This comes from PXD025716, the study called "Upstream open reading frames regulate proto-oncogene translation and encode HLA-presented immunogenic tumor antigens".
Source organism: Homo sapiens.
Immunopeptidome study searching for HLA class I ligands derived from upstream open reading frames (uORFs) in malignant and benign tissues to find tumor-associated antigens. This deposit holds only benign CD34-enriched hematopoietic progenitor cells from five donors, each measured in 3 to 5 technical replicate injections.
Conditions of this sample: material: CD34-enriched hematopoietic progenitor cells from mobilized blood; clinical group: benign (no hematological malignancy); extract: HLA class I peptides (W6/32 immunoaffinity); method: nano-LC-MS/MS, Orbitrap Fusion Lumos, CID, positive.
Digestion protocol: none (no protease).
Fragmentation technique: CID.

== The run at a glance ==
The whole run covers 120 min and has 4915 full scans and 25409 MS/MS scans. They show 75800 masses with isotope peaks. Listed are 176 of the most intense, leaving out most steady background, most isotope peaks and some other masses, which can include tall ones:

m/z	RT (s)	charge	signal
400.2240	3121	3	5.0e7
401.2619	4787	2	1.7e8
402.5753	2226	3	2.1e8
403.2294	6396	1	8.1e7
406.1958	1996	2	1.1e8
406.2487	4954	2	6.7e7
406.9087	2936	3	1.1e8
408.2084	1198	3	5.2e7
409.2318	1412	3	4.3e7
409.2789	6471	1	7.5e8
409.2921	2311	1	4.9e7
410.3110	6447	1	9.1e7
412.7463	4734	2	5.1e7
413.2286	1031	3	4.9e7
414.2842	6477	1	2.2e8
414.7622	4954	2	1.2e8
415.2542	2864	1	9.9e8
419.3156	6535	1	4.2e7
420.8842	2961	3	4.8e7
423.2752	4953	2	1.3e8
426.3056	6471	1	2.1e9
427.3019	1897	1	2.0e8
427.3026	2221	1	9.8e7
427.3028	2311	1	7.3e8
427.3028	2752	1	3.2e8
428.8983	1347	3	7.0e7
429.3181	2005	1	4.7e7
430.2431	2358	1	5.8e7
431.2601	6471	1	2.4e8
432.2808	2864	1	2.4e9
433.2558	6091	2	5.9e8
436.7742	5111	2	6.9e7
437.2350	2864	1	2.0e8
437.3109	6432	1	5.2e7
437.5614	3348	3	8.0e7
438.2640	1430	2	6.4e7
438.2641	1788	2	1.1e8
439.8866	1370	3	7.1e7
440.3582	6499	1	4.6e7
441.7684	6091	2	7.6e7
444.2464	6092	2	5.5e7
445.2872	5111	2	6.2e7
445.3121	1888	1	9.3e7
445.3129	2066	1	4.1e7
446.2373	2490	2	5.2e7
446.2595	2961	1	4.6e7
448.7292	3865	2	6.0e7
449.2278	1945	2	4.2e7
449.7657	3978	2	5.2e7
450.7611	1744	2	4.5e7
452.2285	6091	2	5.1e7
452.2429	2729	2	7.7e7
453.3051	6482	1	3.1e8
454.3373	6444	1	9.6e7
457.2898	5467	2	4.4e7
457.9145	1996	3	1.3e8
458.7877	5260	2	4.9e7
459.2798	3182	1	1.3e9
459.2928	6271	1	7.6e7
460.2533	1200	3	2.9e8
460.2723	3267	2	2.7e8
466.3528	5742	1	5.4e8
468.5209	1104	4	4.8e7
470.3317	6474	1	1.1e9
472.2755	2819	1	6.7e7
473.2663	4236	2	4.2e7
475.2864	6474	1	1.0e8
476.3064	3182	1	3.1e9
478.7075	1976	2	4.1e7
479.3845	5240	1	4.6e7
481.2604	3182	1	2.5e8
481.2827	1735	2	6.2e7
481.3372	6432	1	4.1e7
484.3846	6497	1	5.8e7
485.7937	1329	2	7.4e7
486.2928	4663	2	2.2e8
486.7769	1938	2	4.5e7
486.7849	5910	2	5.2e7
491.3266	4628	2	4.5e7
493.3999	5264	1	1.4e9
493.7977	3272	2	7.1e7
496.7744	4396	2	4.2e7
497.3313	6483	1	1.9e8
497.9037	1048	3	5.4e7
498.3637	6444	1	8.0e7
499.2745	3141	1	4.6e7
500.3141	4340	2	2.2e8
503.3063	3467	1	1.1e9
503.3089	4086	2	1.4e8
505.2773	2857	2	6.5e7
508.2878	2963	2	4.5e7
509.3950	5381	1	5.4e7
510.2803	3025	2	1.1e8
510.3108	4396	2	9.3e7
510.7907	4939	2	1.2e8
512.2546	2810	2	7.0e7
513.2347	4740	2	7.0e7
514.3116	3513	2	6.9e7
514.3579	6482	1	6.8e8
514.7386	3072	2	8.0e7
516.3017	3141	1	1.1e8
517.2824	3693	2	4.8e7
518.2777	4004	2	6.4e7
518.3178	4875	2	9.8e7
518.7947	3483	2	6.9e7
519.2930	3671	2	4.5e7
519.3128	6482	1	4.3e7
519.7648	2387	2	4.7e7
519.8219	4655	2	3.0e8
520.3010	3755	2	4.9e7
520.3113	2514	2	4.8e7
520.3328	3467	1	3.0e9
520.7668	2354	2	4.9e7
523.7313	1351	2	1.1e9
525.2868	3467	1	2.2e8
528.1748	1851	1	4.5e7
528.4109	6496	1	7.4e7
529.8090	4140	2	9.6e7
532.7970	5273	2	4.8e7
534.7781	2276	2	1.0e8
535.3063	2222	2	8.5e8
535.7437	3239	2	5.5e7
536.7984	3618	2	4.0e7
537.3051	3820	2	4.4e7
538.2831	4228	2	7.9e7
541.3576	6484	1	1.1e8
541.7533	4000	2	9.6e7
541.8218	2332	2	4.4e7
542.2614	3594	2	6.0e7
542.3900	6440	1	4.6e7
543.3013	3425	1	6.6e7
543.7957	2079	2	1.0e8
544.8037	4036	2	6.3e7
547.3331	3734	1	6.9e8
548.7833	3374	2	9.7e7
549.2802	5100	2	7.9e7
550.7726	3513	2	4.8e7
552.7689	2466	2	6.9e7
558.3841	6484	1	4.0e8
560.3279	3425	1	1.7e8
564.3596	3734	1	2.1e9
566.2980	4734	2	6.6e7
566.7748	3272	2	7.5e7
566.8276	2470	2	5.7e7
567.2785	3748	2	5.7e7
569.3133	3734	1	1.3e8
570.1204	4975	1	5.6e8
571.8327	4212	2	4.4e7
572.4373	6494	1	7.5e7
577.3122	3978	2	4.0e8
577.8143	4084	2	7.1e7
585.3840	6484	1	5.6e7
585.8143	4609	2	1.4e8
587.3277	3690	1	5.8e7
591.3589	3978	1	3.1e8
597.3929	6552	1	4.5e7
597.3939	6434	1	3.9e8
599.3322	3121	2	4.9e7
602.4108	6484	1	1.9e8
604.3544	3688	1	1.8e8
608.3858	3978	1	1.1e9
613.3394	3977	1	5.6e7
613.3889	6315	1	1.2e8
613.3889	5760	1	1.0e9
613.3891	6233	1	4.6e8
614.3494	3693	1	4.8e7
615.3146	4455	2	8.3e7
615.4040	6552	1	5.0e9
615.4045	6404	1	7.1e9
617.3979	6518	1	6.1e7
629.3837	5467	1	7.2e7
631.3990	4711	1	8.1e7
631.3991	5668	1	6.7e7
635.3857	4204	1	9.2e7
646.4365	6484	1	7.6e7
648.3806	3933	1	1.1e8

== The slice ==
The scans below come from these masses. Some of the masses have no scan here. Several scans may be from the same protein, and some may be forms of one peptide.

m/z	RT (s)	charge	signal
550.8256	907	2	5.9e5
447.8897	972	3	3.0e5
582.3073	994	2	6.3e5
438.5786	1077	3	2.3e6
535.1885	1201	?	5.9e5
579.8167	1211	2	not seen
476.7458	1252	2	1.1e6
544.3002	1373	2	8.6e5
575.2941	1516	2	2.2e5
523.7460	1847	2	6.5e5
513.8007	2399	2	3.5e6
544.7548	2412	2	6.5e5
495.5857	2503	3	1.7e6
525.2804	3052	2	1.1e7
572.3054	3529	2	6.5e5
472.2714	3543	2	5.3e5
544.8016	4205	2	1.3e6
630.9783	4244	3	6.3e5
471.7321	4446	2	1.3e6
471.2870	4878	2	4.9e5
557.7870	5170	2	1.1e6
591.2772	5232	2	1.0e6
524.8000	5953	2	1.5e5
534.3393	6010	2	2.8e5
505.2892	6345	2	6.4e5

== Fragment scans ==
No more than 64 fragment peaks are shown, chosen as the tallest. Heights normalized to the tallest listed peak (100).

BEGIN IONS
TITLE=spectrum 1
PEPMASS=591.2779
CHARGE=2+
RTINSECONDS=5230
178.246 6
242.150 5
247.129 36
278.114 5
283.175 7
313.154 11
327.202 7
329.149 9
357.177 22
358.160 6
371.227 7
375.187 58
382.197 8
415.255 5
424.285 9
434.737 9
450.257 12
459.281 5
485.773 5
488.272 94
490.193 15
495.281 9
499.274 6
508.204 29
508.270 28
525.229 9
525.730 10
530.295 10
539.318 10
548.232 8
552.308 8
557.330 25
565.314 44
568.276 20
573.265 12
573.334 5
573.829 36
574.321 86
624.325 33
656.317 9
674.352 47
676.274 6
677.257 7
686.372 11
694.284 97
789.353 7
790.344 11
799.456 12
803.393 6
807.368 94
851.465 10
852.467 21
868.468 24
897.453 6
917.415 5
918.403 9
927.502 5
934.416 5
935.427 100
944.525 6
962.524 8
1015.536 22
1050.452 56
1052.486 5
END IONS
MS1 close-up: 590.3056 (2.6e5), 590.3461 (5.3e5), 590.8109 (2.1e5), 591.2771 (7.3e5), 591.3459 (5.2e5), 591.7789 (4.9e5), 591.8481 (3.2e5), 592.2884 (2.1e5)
Ions assigned:
- 247.129: y2 +DL
- 375.187: y3 +Q
- 488.272: y4 +L
- 674.352: y5 +W
- 803.393: y6 +E
- 278.114: b2 +NY
- 508.204: b4 +TE
- 694.284: b5 +W
- 807.368: b6 +L
- 935.427: b7 +Q
- 1050.452: b8 +D
- 357.177: y3-H2O
- 358.160: y3-NH3
- 490.193: b4-H2O
- 676.274: b5-H2O
- 677.257: b5-NH3
- 789.353: b6-H2O
- 790.344: b6-NH3
- 917.415: b7-H2O
- 918.403: b7-NH3
- 242.150: int LQ
Possible sequences:
* NYTEWLQDL (prob. 99%)
Source protein: Ribosome-binding protein 1 (RRBP1, Q9P2E9)

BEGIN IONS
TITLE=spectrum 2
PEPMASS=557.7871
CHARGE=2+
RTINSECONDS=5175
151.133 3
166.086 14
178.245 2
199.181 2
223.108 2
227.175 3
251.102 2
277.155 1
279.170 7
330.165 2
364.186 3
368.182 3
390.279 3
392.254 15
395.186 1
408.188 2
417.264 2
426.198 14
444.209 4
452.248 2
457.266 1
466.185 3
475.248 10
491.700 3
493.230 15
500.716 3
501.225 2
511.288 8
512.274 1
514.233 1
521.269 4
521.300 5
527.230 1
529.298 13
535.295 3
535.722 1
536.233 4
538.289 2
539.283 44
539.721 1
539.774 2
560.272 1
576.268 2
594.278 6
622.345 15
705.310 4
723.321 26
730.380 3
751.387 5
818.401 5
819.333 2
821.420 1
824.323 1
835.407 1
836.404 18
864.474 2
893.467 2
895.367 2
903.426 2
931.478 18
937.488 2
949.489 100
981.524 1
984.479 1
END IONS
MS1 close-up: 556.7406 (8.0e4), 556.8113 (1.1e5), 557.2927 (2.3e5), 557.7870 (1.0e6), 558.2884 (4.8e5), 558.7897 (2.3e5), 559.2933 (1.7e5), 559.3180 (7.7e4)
Ions assigned:
- 166.086: y1 +F
- 279.170: y2 +I
- 392.254: y3 +L
- 521.300: y4 +E
- 622.345: y5 +T
- 751.387: y6 +E
- 864.474: y7 +I
- 251.102: b2 +SY
- 364.186: b3 +I
- 493.230: b4 +E
- 594.278: b5 +T
- 723.321: b6 +E
- 836.404: b7 +L
- 949.489: b8 +I
- 576.268: b5-H2O
- 705.310: b6-H2O
- 818.401: b7-H2O
- 931.478: b8-H2O
- 223.108: a2
- 199.181: int LI-CO
- 227.175: int LI
- 277.155: int YI
- 457.266: int TELI
Possible sequences:
* SYIETELIF (prob. 99%)
Source protein: Clathrin heavy chain 2 (CLTCL1, P53675)

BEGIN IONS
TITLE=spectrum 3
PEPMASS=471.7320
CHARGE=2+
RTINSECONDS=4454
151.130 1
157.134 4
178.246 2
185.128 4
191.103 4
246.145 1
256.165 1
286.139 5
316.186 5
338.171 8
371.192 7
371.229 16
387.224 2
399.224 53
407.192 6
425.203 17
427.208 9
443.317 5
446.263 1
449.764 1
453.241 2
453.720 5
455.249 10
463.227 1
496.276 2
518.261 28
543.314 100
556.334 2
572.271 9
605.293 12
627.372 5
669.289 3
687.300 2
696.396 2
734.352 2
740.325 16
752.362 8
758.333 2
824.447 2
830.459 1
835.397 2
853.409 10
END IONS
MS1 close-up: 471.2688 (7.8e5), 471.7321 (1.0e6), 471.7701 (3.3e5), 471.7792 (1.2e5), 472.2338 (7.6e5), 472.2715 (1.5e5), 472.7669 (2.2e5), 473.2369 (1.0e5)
Ions assigned:
- 191.103: y2 +TA
- 338.171: y3 +F
- 425.203: y4 +S
- 572.271: y5 +F
- 687.300: y6 +D
- 758.333: y7 +A
- 185.128: b2 +AL
- 256.165: b3 +A
- 371.192: b4 +D
- 518.261: b5 +F
- 605.293: b6 +S
- 752.362: b7 +F
- 853.409: b8 +T
- 407.192: y4-H2O
- 669.289: y6-H2O
- 740.325: y7-H2O
- 734.352: b7-H2O
- 835.397: b8-H2O
- 157.134: a2
Possible sequences:
* ALADFSFTA (prob. 99%)
Source protein: N-formyl peptide receptor 2 (FPR2, P25090)
Another precursor seems to contribute: GLDIPTVQV, 2+, precursor 471.27. Ions: y2 246.145, b3 286.139, b4 399.224, y4 446.263, b5 496.276, y5 543.314, b7 696.396, b8 824.447

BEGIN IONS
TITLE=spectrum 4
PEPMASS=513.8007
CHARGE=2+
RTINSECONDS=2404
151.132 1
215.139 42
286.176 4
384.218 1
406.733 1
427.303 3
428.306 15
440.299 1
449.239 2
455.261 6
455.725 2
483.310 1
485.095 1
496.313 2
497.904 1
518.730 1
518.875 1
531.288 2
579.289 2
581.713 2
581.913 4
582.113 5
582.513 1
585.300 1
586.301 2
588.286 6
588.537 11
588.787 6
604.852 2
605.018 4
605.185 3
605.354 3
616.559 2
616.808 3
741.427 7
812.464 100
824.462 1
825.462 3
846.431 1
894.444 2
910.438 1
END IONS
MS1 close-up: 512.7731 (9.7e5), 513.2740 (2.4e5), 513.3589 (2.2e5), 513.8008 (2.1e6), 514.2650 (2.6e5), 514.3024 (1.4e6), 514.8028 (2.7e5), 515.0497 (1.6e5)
Ions assigned:
- 215.139: y2 +PV
- 286.176: y3 +A
- 496.313: y5 +PL
- 531.288: b5
- 741.427: b7 +PL
- 812.464: b8 +A
- 406.733: b8(2+)
- 455.261: b9(2+) +P
Possible sequences:
* SLRSSPLAPV (prob. 90%)
Source protein: Lipase maturation factor 2 (LMF2, Q9BU23)

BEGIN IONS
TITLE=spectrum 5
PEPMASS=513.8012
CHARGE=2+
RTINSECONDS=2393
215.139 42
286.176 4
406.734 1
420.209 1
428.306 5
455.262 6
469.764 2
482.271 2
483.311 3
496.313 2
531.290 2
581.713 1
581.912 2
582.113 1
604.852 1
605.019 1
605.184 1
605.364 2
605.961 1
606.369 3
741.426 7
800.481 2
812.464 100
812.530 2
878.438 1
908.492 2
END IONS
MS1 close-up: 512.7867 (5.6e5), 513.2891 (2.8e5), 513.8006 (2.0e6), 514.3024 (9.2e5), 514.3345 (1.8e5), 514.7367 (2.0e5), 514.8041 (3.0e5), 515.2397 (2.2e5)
The same precursor as scan 4 and at about the same time. The peaks in common include scan 4's b5, b7, b8, b8(2+), b9(2+), y2, y3 and y5.
Ions assigned:
- 215.139: y2 +PV
- 286.176: y3 +A
- 496.313: y5 +PL
- 531.290: b5
- 741.426: b7 +PL
- 812.464: b8 +A
- 406.734: b8(2+)
- 455.262: b9(2+) +P
Possible sequences:
* SLRSSPLAPV (prob. 90%)
Source protein: Lipase maturation factor 2 (LMF2, Q9BU23)

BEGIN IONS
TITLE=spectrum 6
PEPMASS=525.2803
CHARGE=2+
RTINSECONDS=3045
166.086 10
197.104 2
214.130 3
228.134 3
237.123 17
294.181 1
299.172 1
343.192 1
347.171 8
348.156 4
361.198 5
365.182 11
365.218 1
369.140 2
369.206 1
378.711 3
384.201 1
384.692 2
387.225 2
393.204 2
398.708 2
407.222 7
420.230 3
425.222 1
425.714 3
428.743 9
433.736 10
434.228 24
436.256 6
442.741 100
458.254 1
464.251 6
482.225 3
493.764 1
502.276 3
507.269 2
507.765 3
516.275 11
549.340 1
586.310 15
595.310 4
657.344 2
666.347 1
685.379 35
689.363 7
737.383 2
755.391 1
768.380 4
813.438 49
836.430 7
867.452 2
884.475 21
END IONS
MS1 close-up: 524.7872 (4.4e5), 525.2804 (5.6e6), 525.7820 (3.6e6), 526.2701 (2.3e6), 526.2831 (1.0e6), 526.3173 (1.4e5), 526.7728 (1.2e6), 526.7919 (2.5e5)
Ions assigned:
- 166.086: y1 +F
- 237.123: y2 +A
- 365.182: y3 +Q
- 464.251: y4 +V
- 689.363: y6 +PQ
- 836.430: y7 +F
- 214.130: b2 +GR
- 361.198: b3 +F
- 458.254: b4 +P
- 586.310: b5 +Q
- 685.379: b6 +V
- 343.192: b6(2+)
- 813.438: b7 +Q
- 407.222: b7(2+)
- 884.475: b8 +A
- 442.741: b8(2+)
- 347.171: y3-H2O
- 348.156: y3-NH3
- 197.104: b2-NH3
- 398.708: b7-NH3(2+)
- 867.452: b8-NH3
- 433.736: b8-H2O(2+)
- 434.228: b8-NH3(2+)
- 516.275: prec-H2O(2+)
- 228.134: int QV
- 299.172: int VQA
Possible sequences:
* GRFPQVQAF (prob. 99%)
Source protein: Selenoprotein F (SELENOF, O60613)

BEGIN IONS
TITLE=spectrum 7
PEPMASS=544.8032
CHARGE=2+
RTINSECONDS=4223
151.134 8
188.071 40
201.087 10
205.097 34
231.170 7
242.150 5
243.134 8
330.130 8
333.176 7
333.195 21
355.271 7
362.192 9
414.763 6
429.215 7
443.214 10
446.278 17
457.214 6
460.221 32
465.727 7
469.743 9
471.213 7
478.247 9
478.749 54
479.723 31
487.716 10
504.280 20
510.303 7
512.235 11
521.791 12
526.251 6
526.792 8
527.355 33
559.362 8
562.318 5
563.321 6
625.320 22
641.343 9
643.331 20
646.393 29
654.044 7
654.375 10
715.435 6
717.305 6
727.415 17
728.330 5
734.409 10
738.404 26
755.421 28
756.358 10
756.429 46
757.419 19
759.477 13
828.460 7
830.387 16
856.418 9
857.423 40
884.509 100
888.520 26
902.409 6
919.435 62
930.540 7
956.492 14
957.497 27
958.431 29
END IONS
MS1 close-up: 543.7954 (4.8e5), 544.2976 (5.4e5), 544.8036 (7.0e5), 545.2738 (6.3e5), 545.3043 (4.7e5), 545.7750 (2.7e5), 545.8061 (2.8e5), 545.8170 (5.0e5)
Ions assigned:
- 205.097: y1 +W
- 333.195: y2 +K
- 446.278: y3 +L
- 559.362: y4 +I
- 646.393: y5 +S
- 759.477: y6 +L
- 888.520: y7 +E
- 201.087: b2 +AE
- 330.130: b3 +E
- 443.214: b4 +L
- 643.331: b6 +SI
- 884.509: b8 +LK
- 512.235: b5-H2O
- 625.320: b6-H2O
- 738.404: b7-H2O
- 355.271: int ILK
Possible sequences:
* AEELSILKW (prob. 99%)
Source protein: Selenoprotein F (SELENOF, O60613)
Another precursor seems to contribute: GLYDMHIQL, 2+, precursor 545.27. Ions: y4 510.303, y5 641.343, b6 717.305, b7 830.387, y7 919.435

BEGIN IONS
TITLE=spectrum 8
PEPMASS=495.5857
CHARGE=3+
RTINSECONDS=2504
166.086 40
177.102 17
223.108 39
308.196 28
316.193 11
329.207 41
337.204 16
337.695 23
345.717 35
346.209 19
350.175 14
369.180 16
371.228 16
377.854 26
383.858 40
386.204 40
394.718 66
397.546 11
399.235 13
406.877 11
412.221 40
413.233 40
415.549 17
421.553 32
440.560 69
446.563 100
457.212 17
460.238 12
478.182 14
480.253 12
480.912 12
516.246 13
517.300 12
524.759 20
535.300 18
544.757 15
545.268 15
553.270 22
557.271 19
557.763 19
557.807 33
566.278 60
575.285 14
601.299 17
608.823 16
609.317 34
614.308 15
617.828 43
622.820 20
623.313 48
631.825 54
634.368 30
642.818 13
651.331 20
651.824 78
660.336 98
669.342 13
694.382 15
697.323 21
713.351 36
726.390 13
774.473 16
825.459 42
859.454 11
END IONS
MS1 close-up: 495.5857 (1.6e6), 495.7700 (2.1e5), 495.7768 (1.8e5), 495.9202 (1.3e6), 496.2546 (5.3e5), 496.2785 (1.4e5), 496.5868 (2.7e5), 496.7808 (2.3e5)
Ions assigned:
- 166.086: y1 +F
- 223.108: y2 +G
- 566.278: y5 +ETI
- 697.323: y6 +M
- 517.300: b4
- 337.204: b5(2+) +R
- 394.718: b6(2+) +D
- 460.238: b7(2+) +M
- 524.759: b8(2+) +E
- 575.285: b9(2+) +T
- 631.825: b10(2+) +I
- 660.336: b11(2+) +G
- 386.204: b6-NH3(2+)
- 516.246: b8-NH3(2+)
- 622.820: b10-H2O(2+)
- 623.313: b10-NH3(2+)
- 651.331: b11-H2O(2+)
- 651.824: b11-NH3(2+)
Possible sequences:
* RRFGRDMETIGF (prob. 99%)
Source protein: Calpain-1 catalytic subunit (CAPN1, P07384)

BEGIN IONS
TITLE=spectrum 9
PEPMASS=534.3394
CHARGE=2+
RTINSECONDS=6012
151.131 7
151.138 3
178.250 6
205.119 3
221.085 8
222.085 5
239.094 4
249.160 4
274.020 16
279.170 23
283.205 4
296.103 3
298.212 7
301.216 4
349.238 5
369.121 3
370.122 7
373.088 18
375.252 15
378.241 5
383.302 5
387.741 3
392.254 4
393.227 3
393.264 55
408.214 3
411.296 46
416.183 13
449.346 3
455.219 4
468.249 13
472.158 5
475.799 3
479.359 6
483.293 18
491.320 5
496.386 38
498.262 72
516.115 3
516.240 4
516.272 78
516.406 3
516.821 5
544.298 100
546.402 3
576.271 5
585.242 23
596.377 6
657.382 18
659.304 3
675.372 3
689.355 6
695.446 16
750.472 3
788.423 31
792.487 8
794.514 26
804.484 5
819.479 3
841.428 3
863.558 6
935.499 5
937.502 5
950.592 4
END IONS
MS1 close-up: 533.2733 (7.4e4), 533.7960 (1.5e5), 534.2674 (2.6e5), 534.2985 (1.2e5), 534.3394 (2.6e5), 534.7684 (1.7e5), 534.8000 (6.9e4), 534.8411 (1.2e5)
Ions assigned:
- 205.119: y2 +SV
- 544.298: y5 +PEL
- 657.382: y6 +L
- 298.212: b3 +LLA
- 411.296: b4 +L
- 750.472: b7 +LPE
- 863.558: b8 +L
- 950.592: b9 +S
- 383.302: a4
Possible sequences:
* LLALLPELSV (prob. 99%)
Source protein: Ribosome-binding protein 1 (RRBP1, Q9P2E9)

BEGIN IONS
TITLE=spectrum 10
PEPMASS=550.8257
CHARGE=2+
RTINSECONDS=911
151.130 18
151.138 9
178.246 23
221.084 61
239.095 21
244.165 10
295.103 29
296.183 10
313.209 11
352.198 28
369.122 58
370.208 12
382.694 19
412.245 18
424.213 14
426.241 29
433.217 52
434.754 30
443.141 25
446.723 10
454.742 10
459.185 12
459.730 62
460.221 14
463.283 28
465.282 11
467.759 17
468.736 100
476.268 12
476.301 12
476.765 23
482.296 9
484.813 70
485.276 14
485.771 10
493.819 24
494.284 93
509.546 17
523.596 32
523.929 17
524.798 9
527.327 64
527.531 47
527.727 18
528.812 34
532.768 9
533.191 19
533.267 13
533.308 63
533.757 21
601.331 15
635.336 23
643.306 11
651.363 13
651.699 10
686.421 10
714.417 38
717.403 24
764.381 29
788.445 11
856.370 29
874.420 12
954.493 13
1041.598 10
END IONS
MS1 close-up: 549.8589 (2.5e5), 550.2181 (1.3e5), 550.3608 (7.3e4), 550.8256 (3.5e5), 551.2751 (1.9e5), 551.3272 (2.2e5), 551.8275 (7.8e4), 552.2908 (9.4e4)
Ions assigned:
- 370.208: y3 +HTL
- 717.403: y6 +PHL
- 788.445: y7 +A
- 313.209: b2 +RR
- 434.754: b7(2+)
- 485.276: b8(2+) +T
- 352.198: y3-H2O
- 465.282: y4-H2O
- 296.183: b2-NH3
- 601.331: b5-NH3
- 714.417: b6-NH3
- 426.241: b7-NH3(2+)
- 476.268: b8-H2O(2+)
- 476.765: b8-NH3(2+)
Possible sequences:
* RRAPHLHTL (prob. 99%)
Source protein: Cyclin-G-associated kinase (GAK, O14976)

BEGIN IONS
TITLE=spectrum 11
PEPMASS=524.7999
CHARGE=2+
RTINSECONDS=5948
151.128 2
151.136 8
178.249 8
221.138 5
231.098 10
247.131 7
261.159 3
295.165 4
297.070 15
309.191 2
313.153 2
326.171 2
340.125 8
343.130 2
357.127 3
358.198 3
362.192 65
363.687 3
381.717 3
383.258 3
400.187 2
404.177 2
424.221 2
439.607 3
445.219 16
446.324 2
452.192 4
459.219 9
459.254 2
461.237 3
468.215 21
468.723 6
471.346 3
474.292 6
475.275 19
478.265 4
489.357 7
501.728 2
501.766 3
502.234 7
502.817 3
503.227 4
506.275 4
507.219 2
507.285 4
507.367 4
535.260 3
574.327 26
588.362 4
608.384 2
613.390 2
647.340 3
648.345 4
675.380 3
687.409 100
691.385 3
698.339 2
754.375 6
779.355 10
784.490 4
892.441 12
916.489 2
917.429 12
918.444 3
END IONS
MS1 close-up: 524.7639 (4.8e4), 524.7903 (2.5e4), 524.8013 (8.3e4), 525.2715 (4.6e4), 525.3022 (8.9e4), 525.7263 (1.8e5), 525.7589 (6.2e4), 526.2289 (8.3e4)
Ions assigned:
- 362.192: y3 +TEL
- 475.275: y4 +L
- 588.362: y5 +L
- 461.237: b4
- 574.327: b5 +L
- 687.409: b6 +L
- 231.098: int TE
- 261.159: int FL
Possible sequences:
* AEFLLLTEL (prob. 90%)
Source protein: Cyclin-G-associated kinase (GAK, O14976)

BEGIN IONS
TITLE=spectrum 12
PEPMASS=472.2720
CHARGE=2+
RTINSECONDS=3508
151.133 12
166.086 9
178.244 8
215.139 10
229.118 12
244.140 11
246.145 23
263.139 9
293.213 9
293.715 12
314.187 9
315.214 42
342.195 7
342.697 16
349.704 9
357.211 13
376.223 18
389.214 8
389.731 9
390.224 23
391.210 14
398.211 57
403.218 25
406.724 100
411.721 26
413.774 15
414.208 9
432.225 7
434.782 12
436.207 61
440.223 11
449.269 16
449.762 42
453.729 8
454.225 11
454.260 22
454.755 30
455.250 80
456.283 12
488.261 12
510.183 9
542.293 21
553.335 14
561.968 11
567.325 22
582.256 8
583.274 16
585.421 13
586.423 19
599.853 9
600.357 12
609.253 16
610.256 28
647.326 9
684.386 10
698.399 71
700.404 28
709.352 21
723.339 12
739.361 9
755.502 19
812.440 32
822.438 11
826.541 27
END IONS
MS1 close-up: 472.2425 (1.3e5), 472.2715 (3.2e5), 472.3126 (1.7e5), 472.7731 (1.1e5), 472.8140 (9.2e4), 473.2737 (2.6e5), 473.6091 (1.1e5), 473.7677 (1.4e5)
Ions assigned:
- 246.145: y2 +NL
- 456.283: y4 +PL
- 553.335: y5 +P
- 700.404: y6 +F
- 244.140: b2 +SR
- 391.210: b3 +F
- 488.261: b4 +P
- 698.399: b6 +PL
- 349.704: b6(2+)
- 812.440: b7 +N
- 406.724: b7(2+)
- 229.118: y2-NH3
- 398.211: b7-NH3(2+)
Possible sequences:
* SRFPPLNL (prob. 99%)
Source protein: Genetic suppressor element 1 (GSE1, Q14687)

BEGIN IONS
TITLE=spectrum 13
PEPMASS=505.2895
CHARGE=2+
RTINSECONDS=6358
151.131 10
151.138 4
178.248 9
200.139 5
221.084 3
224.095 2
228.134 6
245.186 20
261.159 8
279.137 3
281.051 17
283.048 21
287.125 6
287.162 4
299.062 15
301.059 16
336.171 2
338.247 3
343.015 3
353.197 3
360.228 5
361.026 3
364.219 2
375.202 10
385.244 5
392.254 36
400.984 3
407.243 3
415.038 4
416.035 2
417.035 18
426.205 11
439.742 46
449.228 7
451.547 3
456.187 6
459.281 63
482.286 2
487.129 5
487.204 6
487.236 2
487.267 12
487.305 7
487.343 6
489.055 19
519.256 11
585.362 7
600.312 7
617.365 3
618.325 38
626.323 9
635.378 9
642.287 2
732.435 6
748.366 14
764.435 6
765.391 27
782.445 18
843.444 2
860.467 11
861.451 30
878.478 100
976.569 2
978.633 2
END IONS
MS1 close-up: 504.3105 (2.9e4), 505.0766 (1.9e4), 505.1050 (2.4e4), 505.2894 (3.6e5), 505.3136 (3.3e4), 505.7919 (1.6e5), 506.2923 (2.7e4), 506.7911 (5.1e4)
Ions assigned:
- 245.186: y2 +LI
- 392.254: y3 +F
- 635.378: y6 +GSV
- 782.445: y7 +F
- 228.134: b2 +NL
- 375.202: b3 +F
- 519.256: b5 +GS
- 618.325: b6 +V
- 765.391: b7 +F
- 878.478: b8 +L
- 617.365: y6-H2O
- 764.435: y7-H2O
- 600.312: b6-H2O
- 748.366: b7-NH3
- 860.467: b8-H2O
- 861.451: b8-NH3
- 200.139: a2
- 261.159: int LF
- 360.228: int VFL
Possible sequences:
* NLFGSVFLI (prob. 99%)
Source protein: N-formyl peptide receptor 2 (FPR2, P25090) (or a close relative)

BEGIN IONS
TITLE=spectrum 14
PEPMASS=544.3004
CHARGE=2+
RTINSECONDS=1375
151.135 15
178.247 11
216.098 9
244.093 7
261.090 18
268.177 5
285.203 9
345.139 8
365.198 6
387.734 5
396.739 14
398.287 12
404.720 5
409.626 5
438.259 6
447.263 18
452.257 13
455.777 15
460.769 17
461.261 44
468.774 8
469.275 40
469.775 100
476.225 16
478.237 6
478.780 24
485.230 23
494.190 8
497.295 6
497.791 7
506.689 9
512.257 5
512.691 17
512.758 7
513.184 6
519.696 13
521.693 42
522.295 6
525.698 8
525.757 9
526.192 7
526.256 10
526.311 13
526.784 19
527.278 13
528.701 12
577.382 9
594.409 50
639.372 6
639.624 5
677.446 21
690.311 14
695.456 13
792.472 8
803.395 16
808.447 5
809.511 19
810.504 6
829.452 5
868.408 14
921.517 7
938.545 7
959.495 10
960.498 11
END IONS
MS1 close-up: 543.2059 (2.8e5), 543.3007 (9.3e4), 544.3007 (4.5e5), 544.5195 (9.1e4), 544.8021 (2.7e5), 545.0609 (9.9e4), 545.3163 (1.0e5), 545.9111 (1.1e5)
Ions assigned:
- 494.190: y4
- 690.311: y6 +PV
- 803.395: y7 +L
- 959.495: y8 +R
- 285.203: b2 +KR
- 398.287: b3 +L
- 594.409: b5 +PV
- 695.456: b6 +T
- 938.545: b8 +NE
- 469.775: b8(2+)
- 261.090: y2-H2O
- 268.177: b2-NH3
- 577.382: b5-NH3
- 677.446: b6-H2O
- 792.472: b7-NH3
- 396.739: b7-NH3(2+)
- 921.517: b8-NH3
- 460.769: b8-H2O(2+)
- 461.261: b8-NH3(2+)
- 216.098: int TN
- 244.093: int NE
- 345.139: int TNE
- 960.498: y8 iso1
Possible sequences:
* KRLPVTNEM (prob. 99%)
Source protein: Dynamin-1-like protein (DNM1L, O00429)

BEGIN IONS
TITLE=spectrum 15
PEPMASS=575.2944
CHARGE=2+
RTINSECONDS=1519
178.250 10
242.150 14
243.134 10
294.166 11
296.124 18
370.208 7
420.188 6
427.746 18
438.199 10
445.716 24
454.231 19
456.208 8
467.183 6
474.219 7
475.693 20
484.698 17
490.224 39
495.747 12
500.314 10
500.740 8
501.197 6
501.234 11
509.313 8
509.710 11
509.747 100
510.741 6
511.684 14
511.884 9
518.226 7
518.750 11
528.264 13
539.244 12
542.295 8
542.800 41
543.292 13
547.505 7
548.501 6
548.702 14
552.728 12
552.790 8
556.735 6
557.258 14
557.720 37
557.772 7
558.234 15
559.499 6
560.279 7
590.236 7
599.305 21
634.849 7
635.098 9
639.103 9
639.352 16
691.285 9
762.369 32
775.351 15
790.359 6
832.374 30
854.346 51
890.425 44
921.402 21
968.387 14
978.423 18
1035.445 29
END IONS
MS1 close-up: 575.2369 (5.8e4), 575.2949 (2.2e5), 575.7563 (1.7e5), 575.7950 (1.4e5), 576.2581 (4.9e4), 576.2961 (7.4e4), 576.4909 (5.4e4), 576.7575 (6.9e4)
Ions assigned:
- 294.166: b2 +HR
- 528.264: b4 +YA
- 599.305: b5 +A
- 762.369: b6 +Y
- 890.425: b7 +Q
- 445.716: b7(2+)
- 509.747: b8(2+) +Q
- 242.150: y2-H2O
- 243.134: y2-NH3
- 370.208: y3-H2O
- 500.740: b8-H2O(2+)
- 501.234: b8-NH3(2+)
- 420.188: int YQQ
Possible sequences:
* HRYAAYQQL (prob. 99%)
Source protein: Sulfiredoxin-1 (SRXN1, Q9BYN0)

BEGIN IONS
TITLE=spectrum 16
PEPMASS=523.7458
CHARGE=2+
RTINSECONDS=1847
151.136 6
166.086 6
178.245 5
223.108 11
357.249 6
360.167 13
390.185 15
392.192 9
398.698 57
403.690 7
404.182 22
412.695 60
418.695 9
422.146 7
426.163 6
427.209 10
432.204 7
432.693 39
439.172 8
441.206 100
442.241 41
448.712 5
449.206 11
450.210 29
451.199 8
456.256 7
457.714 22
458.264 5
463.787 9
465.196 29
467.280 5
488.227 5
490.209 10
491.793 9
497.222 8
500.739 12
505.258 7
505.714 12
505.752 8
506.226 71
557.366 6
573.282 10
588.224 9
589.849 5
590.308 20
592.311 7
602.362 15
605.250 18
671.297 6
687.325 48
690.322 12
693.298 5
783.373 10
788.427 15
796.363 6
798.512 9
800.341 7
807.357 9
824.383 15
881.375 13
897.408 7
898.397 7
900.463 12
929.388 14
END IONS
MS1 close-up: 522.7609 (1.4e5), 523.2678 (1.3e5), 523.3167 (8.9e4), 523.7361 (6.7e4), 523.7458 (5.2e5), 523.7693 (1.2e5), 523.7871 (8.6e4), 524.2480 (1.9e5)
Ions assigned:
- 166.086: y1 +F
- 223.108: y2 +G
- 360.167: y3 +H
- 605.250: y5 +MN
- 442.241: b4
- 573.282: b5 +M
- 687.325: b6 +N
- 824.383: b7 +H
- 412.695: b7(2+)
- 441.206: b8(2+) +G
- 588.224: y5-NH3
- 807.357: b7-NH3
- 403.690: b7-H2O(2+)
- 404.182: b7-NH3(2+)
- 432.204: b8-H2O(2+)
- 432.693: b8-NH3(2+)
Possible sequences:
* GRLDMNHGF (prob. 99%)
Source protein: UPF0561 protein C2orf68 (C2orf68, Q2NKX9)

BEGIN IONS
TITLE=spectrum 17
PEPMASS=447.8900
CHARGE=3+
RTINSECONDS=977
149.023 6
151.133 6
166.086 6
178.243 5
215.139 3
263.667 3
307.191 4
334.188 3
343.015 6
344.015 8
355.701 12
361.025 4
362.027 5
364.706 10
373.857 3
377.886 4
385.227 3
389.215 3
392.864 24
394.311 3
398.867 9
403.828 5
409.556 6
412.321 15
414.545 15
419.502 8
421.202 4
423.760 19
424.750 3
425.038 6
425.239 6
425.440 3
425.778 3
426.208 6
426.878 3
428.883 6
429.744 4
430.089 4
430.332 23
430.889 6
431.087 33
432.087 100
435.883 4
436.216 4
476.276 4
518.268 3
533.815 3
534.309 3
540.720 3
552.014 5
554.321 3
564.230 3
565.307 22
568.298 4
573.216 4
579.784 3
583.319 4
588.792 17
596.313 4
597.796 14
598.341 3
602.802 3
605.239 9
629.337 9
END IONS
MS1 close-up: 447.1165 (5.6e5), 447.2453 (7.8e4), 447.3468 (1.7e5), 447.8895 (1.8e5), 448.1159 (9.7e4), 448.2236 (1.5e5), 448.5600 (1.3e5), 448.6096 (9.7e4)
Ions assigned: none made
Possible sequences: no peptide assigned

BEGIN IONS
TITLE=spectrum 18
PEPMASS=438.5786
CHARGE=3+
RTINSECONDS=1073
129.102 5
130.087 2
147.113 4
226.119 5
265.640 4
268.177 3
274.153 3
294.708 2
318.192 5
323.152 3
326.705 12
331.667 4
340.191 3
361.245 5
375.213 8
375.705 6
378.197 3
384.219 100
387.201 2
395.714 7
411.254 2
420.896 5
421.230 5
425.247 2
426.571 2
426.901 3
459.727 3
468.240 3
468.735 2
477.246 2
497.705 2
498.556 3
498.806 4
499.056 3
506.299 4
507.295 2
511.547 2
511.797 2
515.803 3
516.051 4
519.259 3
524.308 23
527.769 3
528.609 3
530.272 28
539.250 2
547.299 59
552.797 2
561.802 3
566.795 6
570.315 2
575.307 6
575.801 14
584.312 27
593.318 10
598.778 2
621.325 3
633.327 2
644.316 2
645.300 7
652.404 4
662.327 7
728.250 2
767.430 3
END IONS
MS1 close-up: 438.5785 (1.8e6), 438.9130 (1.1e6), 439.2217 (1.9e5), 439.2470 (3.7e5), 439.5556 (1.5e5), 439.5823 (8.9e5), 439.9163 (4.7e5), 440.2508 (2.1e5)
Ions assigned:
- 147.113: y1 +K
- 361.245: y3 +TL
- 524.308: y4 +Y
- 652.404: y5 +K
- 326.705: y5(2+)
- 767.430: y6 +D
- 384.219: y6(2+)
- 593.318: y9(2+) +RFD
- 547.299: b4
- 274.153: b4(2+)
- 662.327: b5 +D
- 331.667: b5(2+)
- 395.714: b6(2+) +K
- 477.246: b7(2+) +Y
- 527.769: b8(2+) +T
- 584.312: b9(2+) +L
- 129.102: y1-H2O
- 130.087: y1-NH3
- 506.299: y4-H2O
- 318.192: y5-NH3(2+)
- 375.213: y6-H2O(2+)
- 375.705: y6-NH3(2+)
- 268.177: b2-NH3
- 530.272: b4-NH3
- 265.640: b4-NH3(2+)
- 644.316: b5-H2O
- 645.300: b5-NH3
- 323.152: b5-NH3(2+)
- 387.201: b6-NH3(2+)
- 468.240: b7-H2O(2+)
- 468.735: b7-NH3(2+)
- 519.259: b8-NH3(2+)
- 575.307: b9-H2O(2+)
- 575.801: b9-NH3(2+)
Possible sequences:
* KRFDDKYTLK (prob. 99%)
Source protein: Signal peptidase complex subunit 2 (SPCS2, Q15005)

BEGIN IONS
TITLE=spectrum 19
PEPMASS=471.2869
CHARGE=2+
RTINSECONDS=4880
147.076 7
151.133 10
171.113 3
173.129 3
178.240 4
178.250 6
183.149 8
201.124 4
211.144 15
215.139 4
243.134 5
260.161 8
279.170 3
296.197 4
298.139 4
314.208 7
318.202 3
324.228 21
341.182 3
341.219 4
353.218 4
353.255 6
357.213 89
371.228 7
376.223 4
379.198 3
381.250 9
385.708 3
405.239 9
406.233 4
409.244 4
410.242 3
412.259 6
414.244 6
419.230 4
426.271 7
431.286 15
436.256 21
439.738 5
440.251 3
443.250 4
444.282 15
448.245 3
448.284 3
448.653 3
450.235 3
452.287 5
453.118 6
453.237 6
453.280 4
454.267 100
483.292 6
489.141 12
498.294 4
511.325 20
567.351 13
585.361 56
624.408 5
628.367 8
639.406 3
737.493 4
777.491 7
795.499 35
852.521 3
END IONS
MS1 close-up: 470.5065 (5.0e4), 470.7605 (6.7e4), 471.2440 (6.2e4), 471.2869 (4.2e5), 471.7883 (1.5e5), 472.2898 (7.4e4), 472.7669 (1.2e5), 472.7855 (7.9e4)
Ions assigned:
- 147.076: y2 +GA
- 260.161: y3 +I
- 357.213: y4 +P
- 628.367: y7 +GTL
- 201.124: b2 +SL
- 314.208: b3 +L
- 371.228: b4 +G
- 585.361: b6 +TL
- 795.499: b8 +PI
- 852.521: b9 +G
- 296.197: b3-H2O
- 353.218: b4-H2O
- 454.267: b5-H2O
- 567.351: b6-H2O
- 777.491: b8-H2O
- 173.129: a2
- 171.113: int LG
- 183.149: int LP-CO
- 211.144: int LP
- 215.139: int TL
- 324.228: int LPI
- 381.250: int LPIG
Possible sequences:
* SLLGTLPIGA (prob. 99%)
Source protein: Zinc finger CCCH domain-containing protein 7A (ZC3H7A, Q8IWR0)

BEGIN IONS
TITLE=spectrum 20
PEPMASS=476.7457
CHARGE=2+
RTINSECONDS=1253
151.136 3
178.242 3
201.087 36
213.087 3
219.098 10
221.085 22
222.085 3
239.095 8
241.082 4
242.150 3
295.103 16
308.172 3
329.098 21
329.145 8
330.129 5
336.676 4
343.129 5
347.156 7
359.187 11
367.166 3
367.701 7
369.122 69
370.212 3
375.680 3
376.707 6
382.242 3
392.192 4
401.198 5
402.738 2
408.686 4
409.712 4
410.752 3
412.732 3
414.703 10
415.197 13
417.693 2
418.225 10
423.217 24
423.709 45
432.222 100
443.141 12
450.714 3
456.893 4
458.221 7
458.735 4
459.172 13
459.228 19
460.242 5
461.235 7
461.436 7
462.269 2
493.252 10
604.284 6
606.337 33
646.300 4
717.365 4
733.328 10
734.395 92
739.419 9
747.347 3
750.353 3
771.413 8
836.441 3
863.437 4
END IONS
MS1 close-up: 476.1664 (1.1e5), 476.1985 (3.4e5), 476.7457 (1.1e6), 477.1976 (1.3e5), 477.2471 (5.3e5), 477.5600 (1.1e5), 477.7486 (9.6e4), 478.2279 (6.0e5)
Ions assigned:
- 219.098: y2 +EA
- 347.156: y3 +Q
- 460.242: y4 +L
- 308.172: b3 +GLH
- 493.252: b5 +GQ
- 606.337: b6 +L
- 734.395: b7 +Q
- 367.701: b7(2+)
- 863.437: b8 +E
- 432.222: b8(2+)
- 201.087: y2-H2O
- 329.145: y3-H2O
- 330.129: y3-NH3
- 717.365: b7-NH3
- 359.187: b7-NH3(2+)
- 423.217: b8-H2O(2+)
- 423.709: b8-NH3(2+)
- 242.150: int QL
- 370.212: int QLQ
Possible sequences:
* GLHGQLQEA (prob. 99%)
Source protein: Ribosome-binding protein 1 (RRBP1, Q9P2E9)

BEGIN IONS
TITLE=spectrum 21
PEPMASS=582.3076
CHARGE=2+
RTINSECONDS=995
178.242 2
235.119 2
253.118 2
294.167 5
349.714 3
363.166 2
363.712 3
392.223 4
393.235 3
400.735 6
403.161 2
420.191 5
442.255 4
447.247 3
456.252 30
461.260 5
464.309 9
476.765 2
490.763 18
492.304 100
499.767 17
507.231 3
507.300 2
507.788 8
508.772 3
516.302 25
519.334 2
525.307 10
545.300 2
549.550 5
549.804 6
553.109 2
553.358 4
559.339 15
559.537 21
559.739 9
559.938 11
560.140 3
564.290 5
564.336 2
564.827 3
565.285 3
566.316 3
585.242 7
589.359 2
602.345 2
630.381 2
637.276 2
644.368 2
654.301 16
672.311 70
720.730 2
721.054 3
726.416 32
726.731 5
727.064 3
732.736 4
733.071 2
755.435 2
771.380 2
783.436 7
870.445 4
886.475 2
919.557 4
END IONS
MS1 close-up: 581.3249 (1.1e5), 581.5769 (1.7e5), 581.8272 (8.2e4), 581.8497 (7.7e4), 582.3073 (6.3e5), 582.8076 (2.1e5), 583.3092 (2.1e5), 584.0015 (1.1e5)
Ions assigned:
- 253.118: y2 +SF
- 672.311: y6
- 771.380: y7 +V
- 870.445: y8 +V
- 294.167: b2 +HR
- 393.235: b3 +V
- 492.304: b4 +V
- 589.359: b5 +P
- 726.416: b6 +H
- 363.712: b6(2+)
- 783.436: b7 +G
- 392.223: b7(2+)
- 456.252: b8(2+) +Q
- 499.767: b9(2+) +S
- 363.166: y3-H2O
- 420.191: y4-H2O
- 654.301: y6-H2O
- 447.247: b8-H2O(2+)
- 490.763: b9-H2O(2+)
- 464.309: a4
- 235.119: int PH
- 507.231: int PHGQS
Possible sequences:
* HRVVPHGQSF (prob. 99%)
Source protein: Calpain-1 catalytic subunit (CAPN1, P07384)

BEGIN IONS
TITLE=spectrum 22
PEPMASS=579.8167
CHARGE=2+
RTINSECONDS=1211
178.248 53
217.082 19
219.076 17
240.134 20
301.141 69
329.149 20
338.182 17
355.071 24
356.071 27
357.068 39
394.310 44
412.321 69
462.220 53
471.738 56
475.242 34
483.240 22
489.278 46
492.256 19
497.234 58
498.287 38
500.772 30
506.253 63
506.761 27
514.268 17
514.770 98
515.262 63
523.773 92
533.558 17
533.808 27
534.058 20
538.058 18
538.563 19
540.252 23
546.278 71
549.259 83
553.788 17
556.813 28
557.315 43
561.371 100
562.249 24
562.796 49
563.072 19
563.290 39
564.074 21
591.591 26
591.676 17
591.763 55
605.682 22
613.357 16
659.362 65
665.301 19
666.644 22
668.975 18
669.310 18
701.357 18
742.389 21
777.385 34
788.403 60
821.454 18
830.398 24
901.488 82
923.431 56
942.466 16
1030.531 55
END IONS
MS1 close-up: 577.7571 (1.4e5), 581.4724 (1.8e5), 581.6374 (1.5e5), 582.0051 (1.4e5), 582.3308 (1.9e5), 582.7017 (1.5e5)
Ions assigned:
- 338.182: y2 +RY
- 475.242: y3 +H
- 546.278: y4 +A
- 659.362: y5 +L
- 788.403: y6 +E
- 901.488: y7 +L
- 1030.531: y8 +E
- 613.357: b5
- 821.454: b7 +AH
- 489.278: b8(2+) +R
- 506.761: y8-H2O(2+)
- 240.134: b2-H2O
- 483.240: b4-NH3
Possible sequences:
* KELELAHRY (prob. 99%)
Source protein: RNA polymerase-associated protein CTR9 homolog (CTR9, Q6PD62)

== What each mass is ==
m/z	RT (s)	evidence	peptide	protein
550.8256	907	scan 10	RRAPHLHTL	GAK
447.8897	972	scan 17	unknown	-
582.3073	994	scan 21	HRVVPHGQSF	CAPN1
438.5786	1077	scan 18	KRFDDKYTLK	SPCS2
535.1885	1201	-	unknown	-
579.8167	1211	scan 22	KELELAHRY	CTR9
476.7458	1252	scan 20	GLHGQLQEA	RRBP1
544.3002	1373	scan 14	KRLPVTNEM	DNM1L
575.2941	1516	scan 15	HRYAAYQQL	SRXN1
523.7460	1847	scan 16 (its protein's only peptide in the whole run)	GRLDMNHGF	C2orf68 (rests on one peptide)
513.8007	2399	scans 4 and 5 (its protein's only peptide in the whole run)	SLRSSPLAPV	LMF2 (rests on one peptide)
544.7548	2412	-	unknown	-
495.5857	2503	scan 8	RRFGRDMETIGF	CAPN1
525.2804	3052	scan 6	GRFPQVQAF	SELENOF
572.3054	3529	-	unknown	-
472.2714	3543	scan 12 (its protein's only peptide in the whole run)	SRFPPLNL	GSE1 (rests on one peptide)
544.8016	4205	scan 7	AEELSILKW	SELENOF
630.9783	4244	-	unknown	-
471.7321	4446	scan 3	ALADFSFTA	FPR2
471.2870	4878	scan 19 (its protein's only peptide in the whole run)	SLLGTLPIGA	ZC3H7A (rests on one peptide)
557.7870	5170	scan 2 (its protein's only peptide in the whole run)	SYIETELIF	CLTCL1 (rests on one peptide)
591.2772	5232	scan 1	NYTEWLQDL	RRBP1
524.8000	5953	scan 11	AEFLLLTEL	GAK
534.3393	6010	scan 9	LLALLPELSV	RRBP1
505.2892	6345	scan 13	NLFGSVFLI	FPR2 (or a close relative)

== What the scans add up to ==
- Scans 1, 9 and 20: 3 peptides of Ribosome-binding protein 1 (RRBP1, Q9P2E9). These scans cover residues 938-946, 1067-1076 and 1081-1089 of its 1410 residues.
- Scans 3 and 13: 2 peptides of N-formyl peptide receptor 2 (FPR2, P25090). These scans cover residues 68-76 and 108-116 of its 351 residues. 1 of the peptides could also come from a close relative.
- Scans 6 and 7: 2 peptides of Selenoprotein F (SELENOF, O60613). These scans cover residues 99-107 and 141-149 of its 165 residues.
- Scans 8 and 21: 2 peptides of Calpain-1 catalytic subunit (CAPN1, P07384). These scans cover residues 132-141 and 432-443 of its 714 residues.
- Scans 10 and 11: 2 peptides of Cyclin-G-associated kinase (GAK, O14976). These scans cover residues 117-125 and 477-485 of its 1311 residues.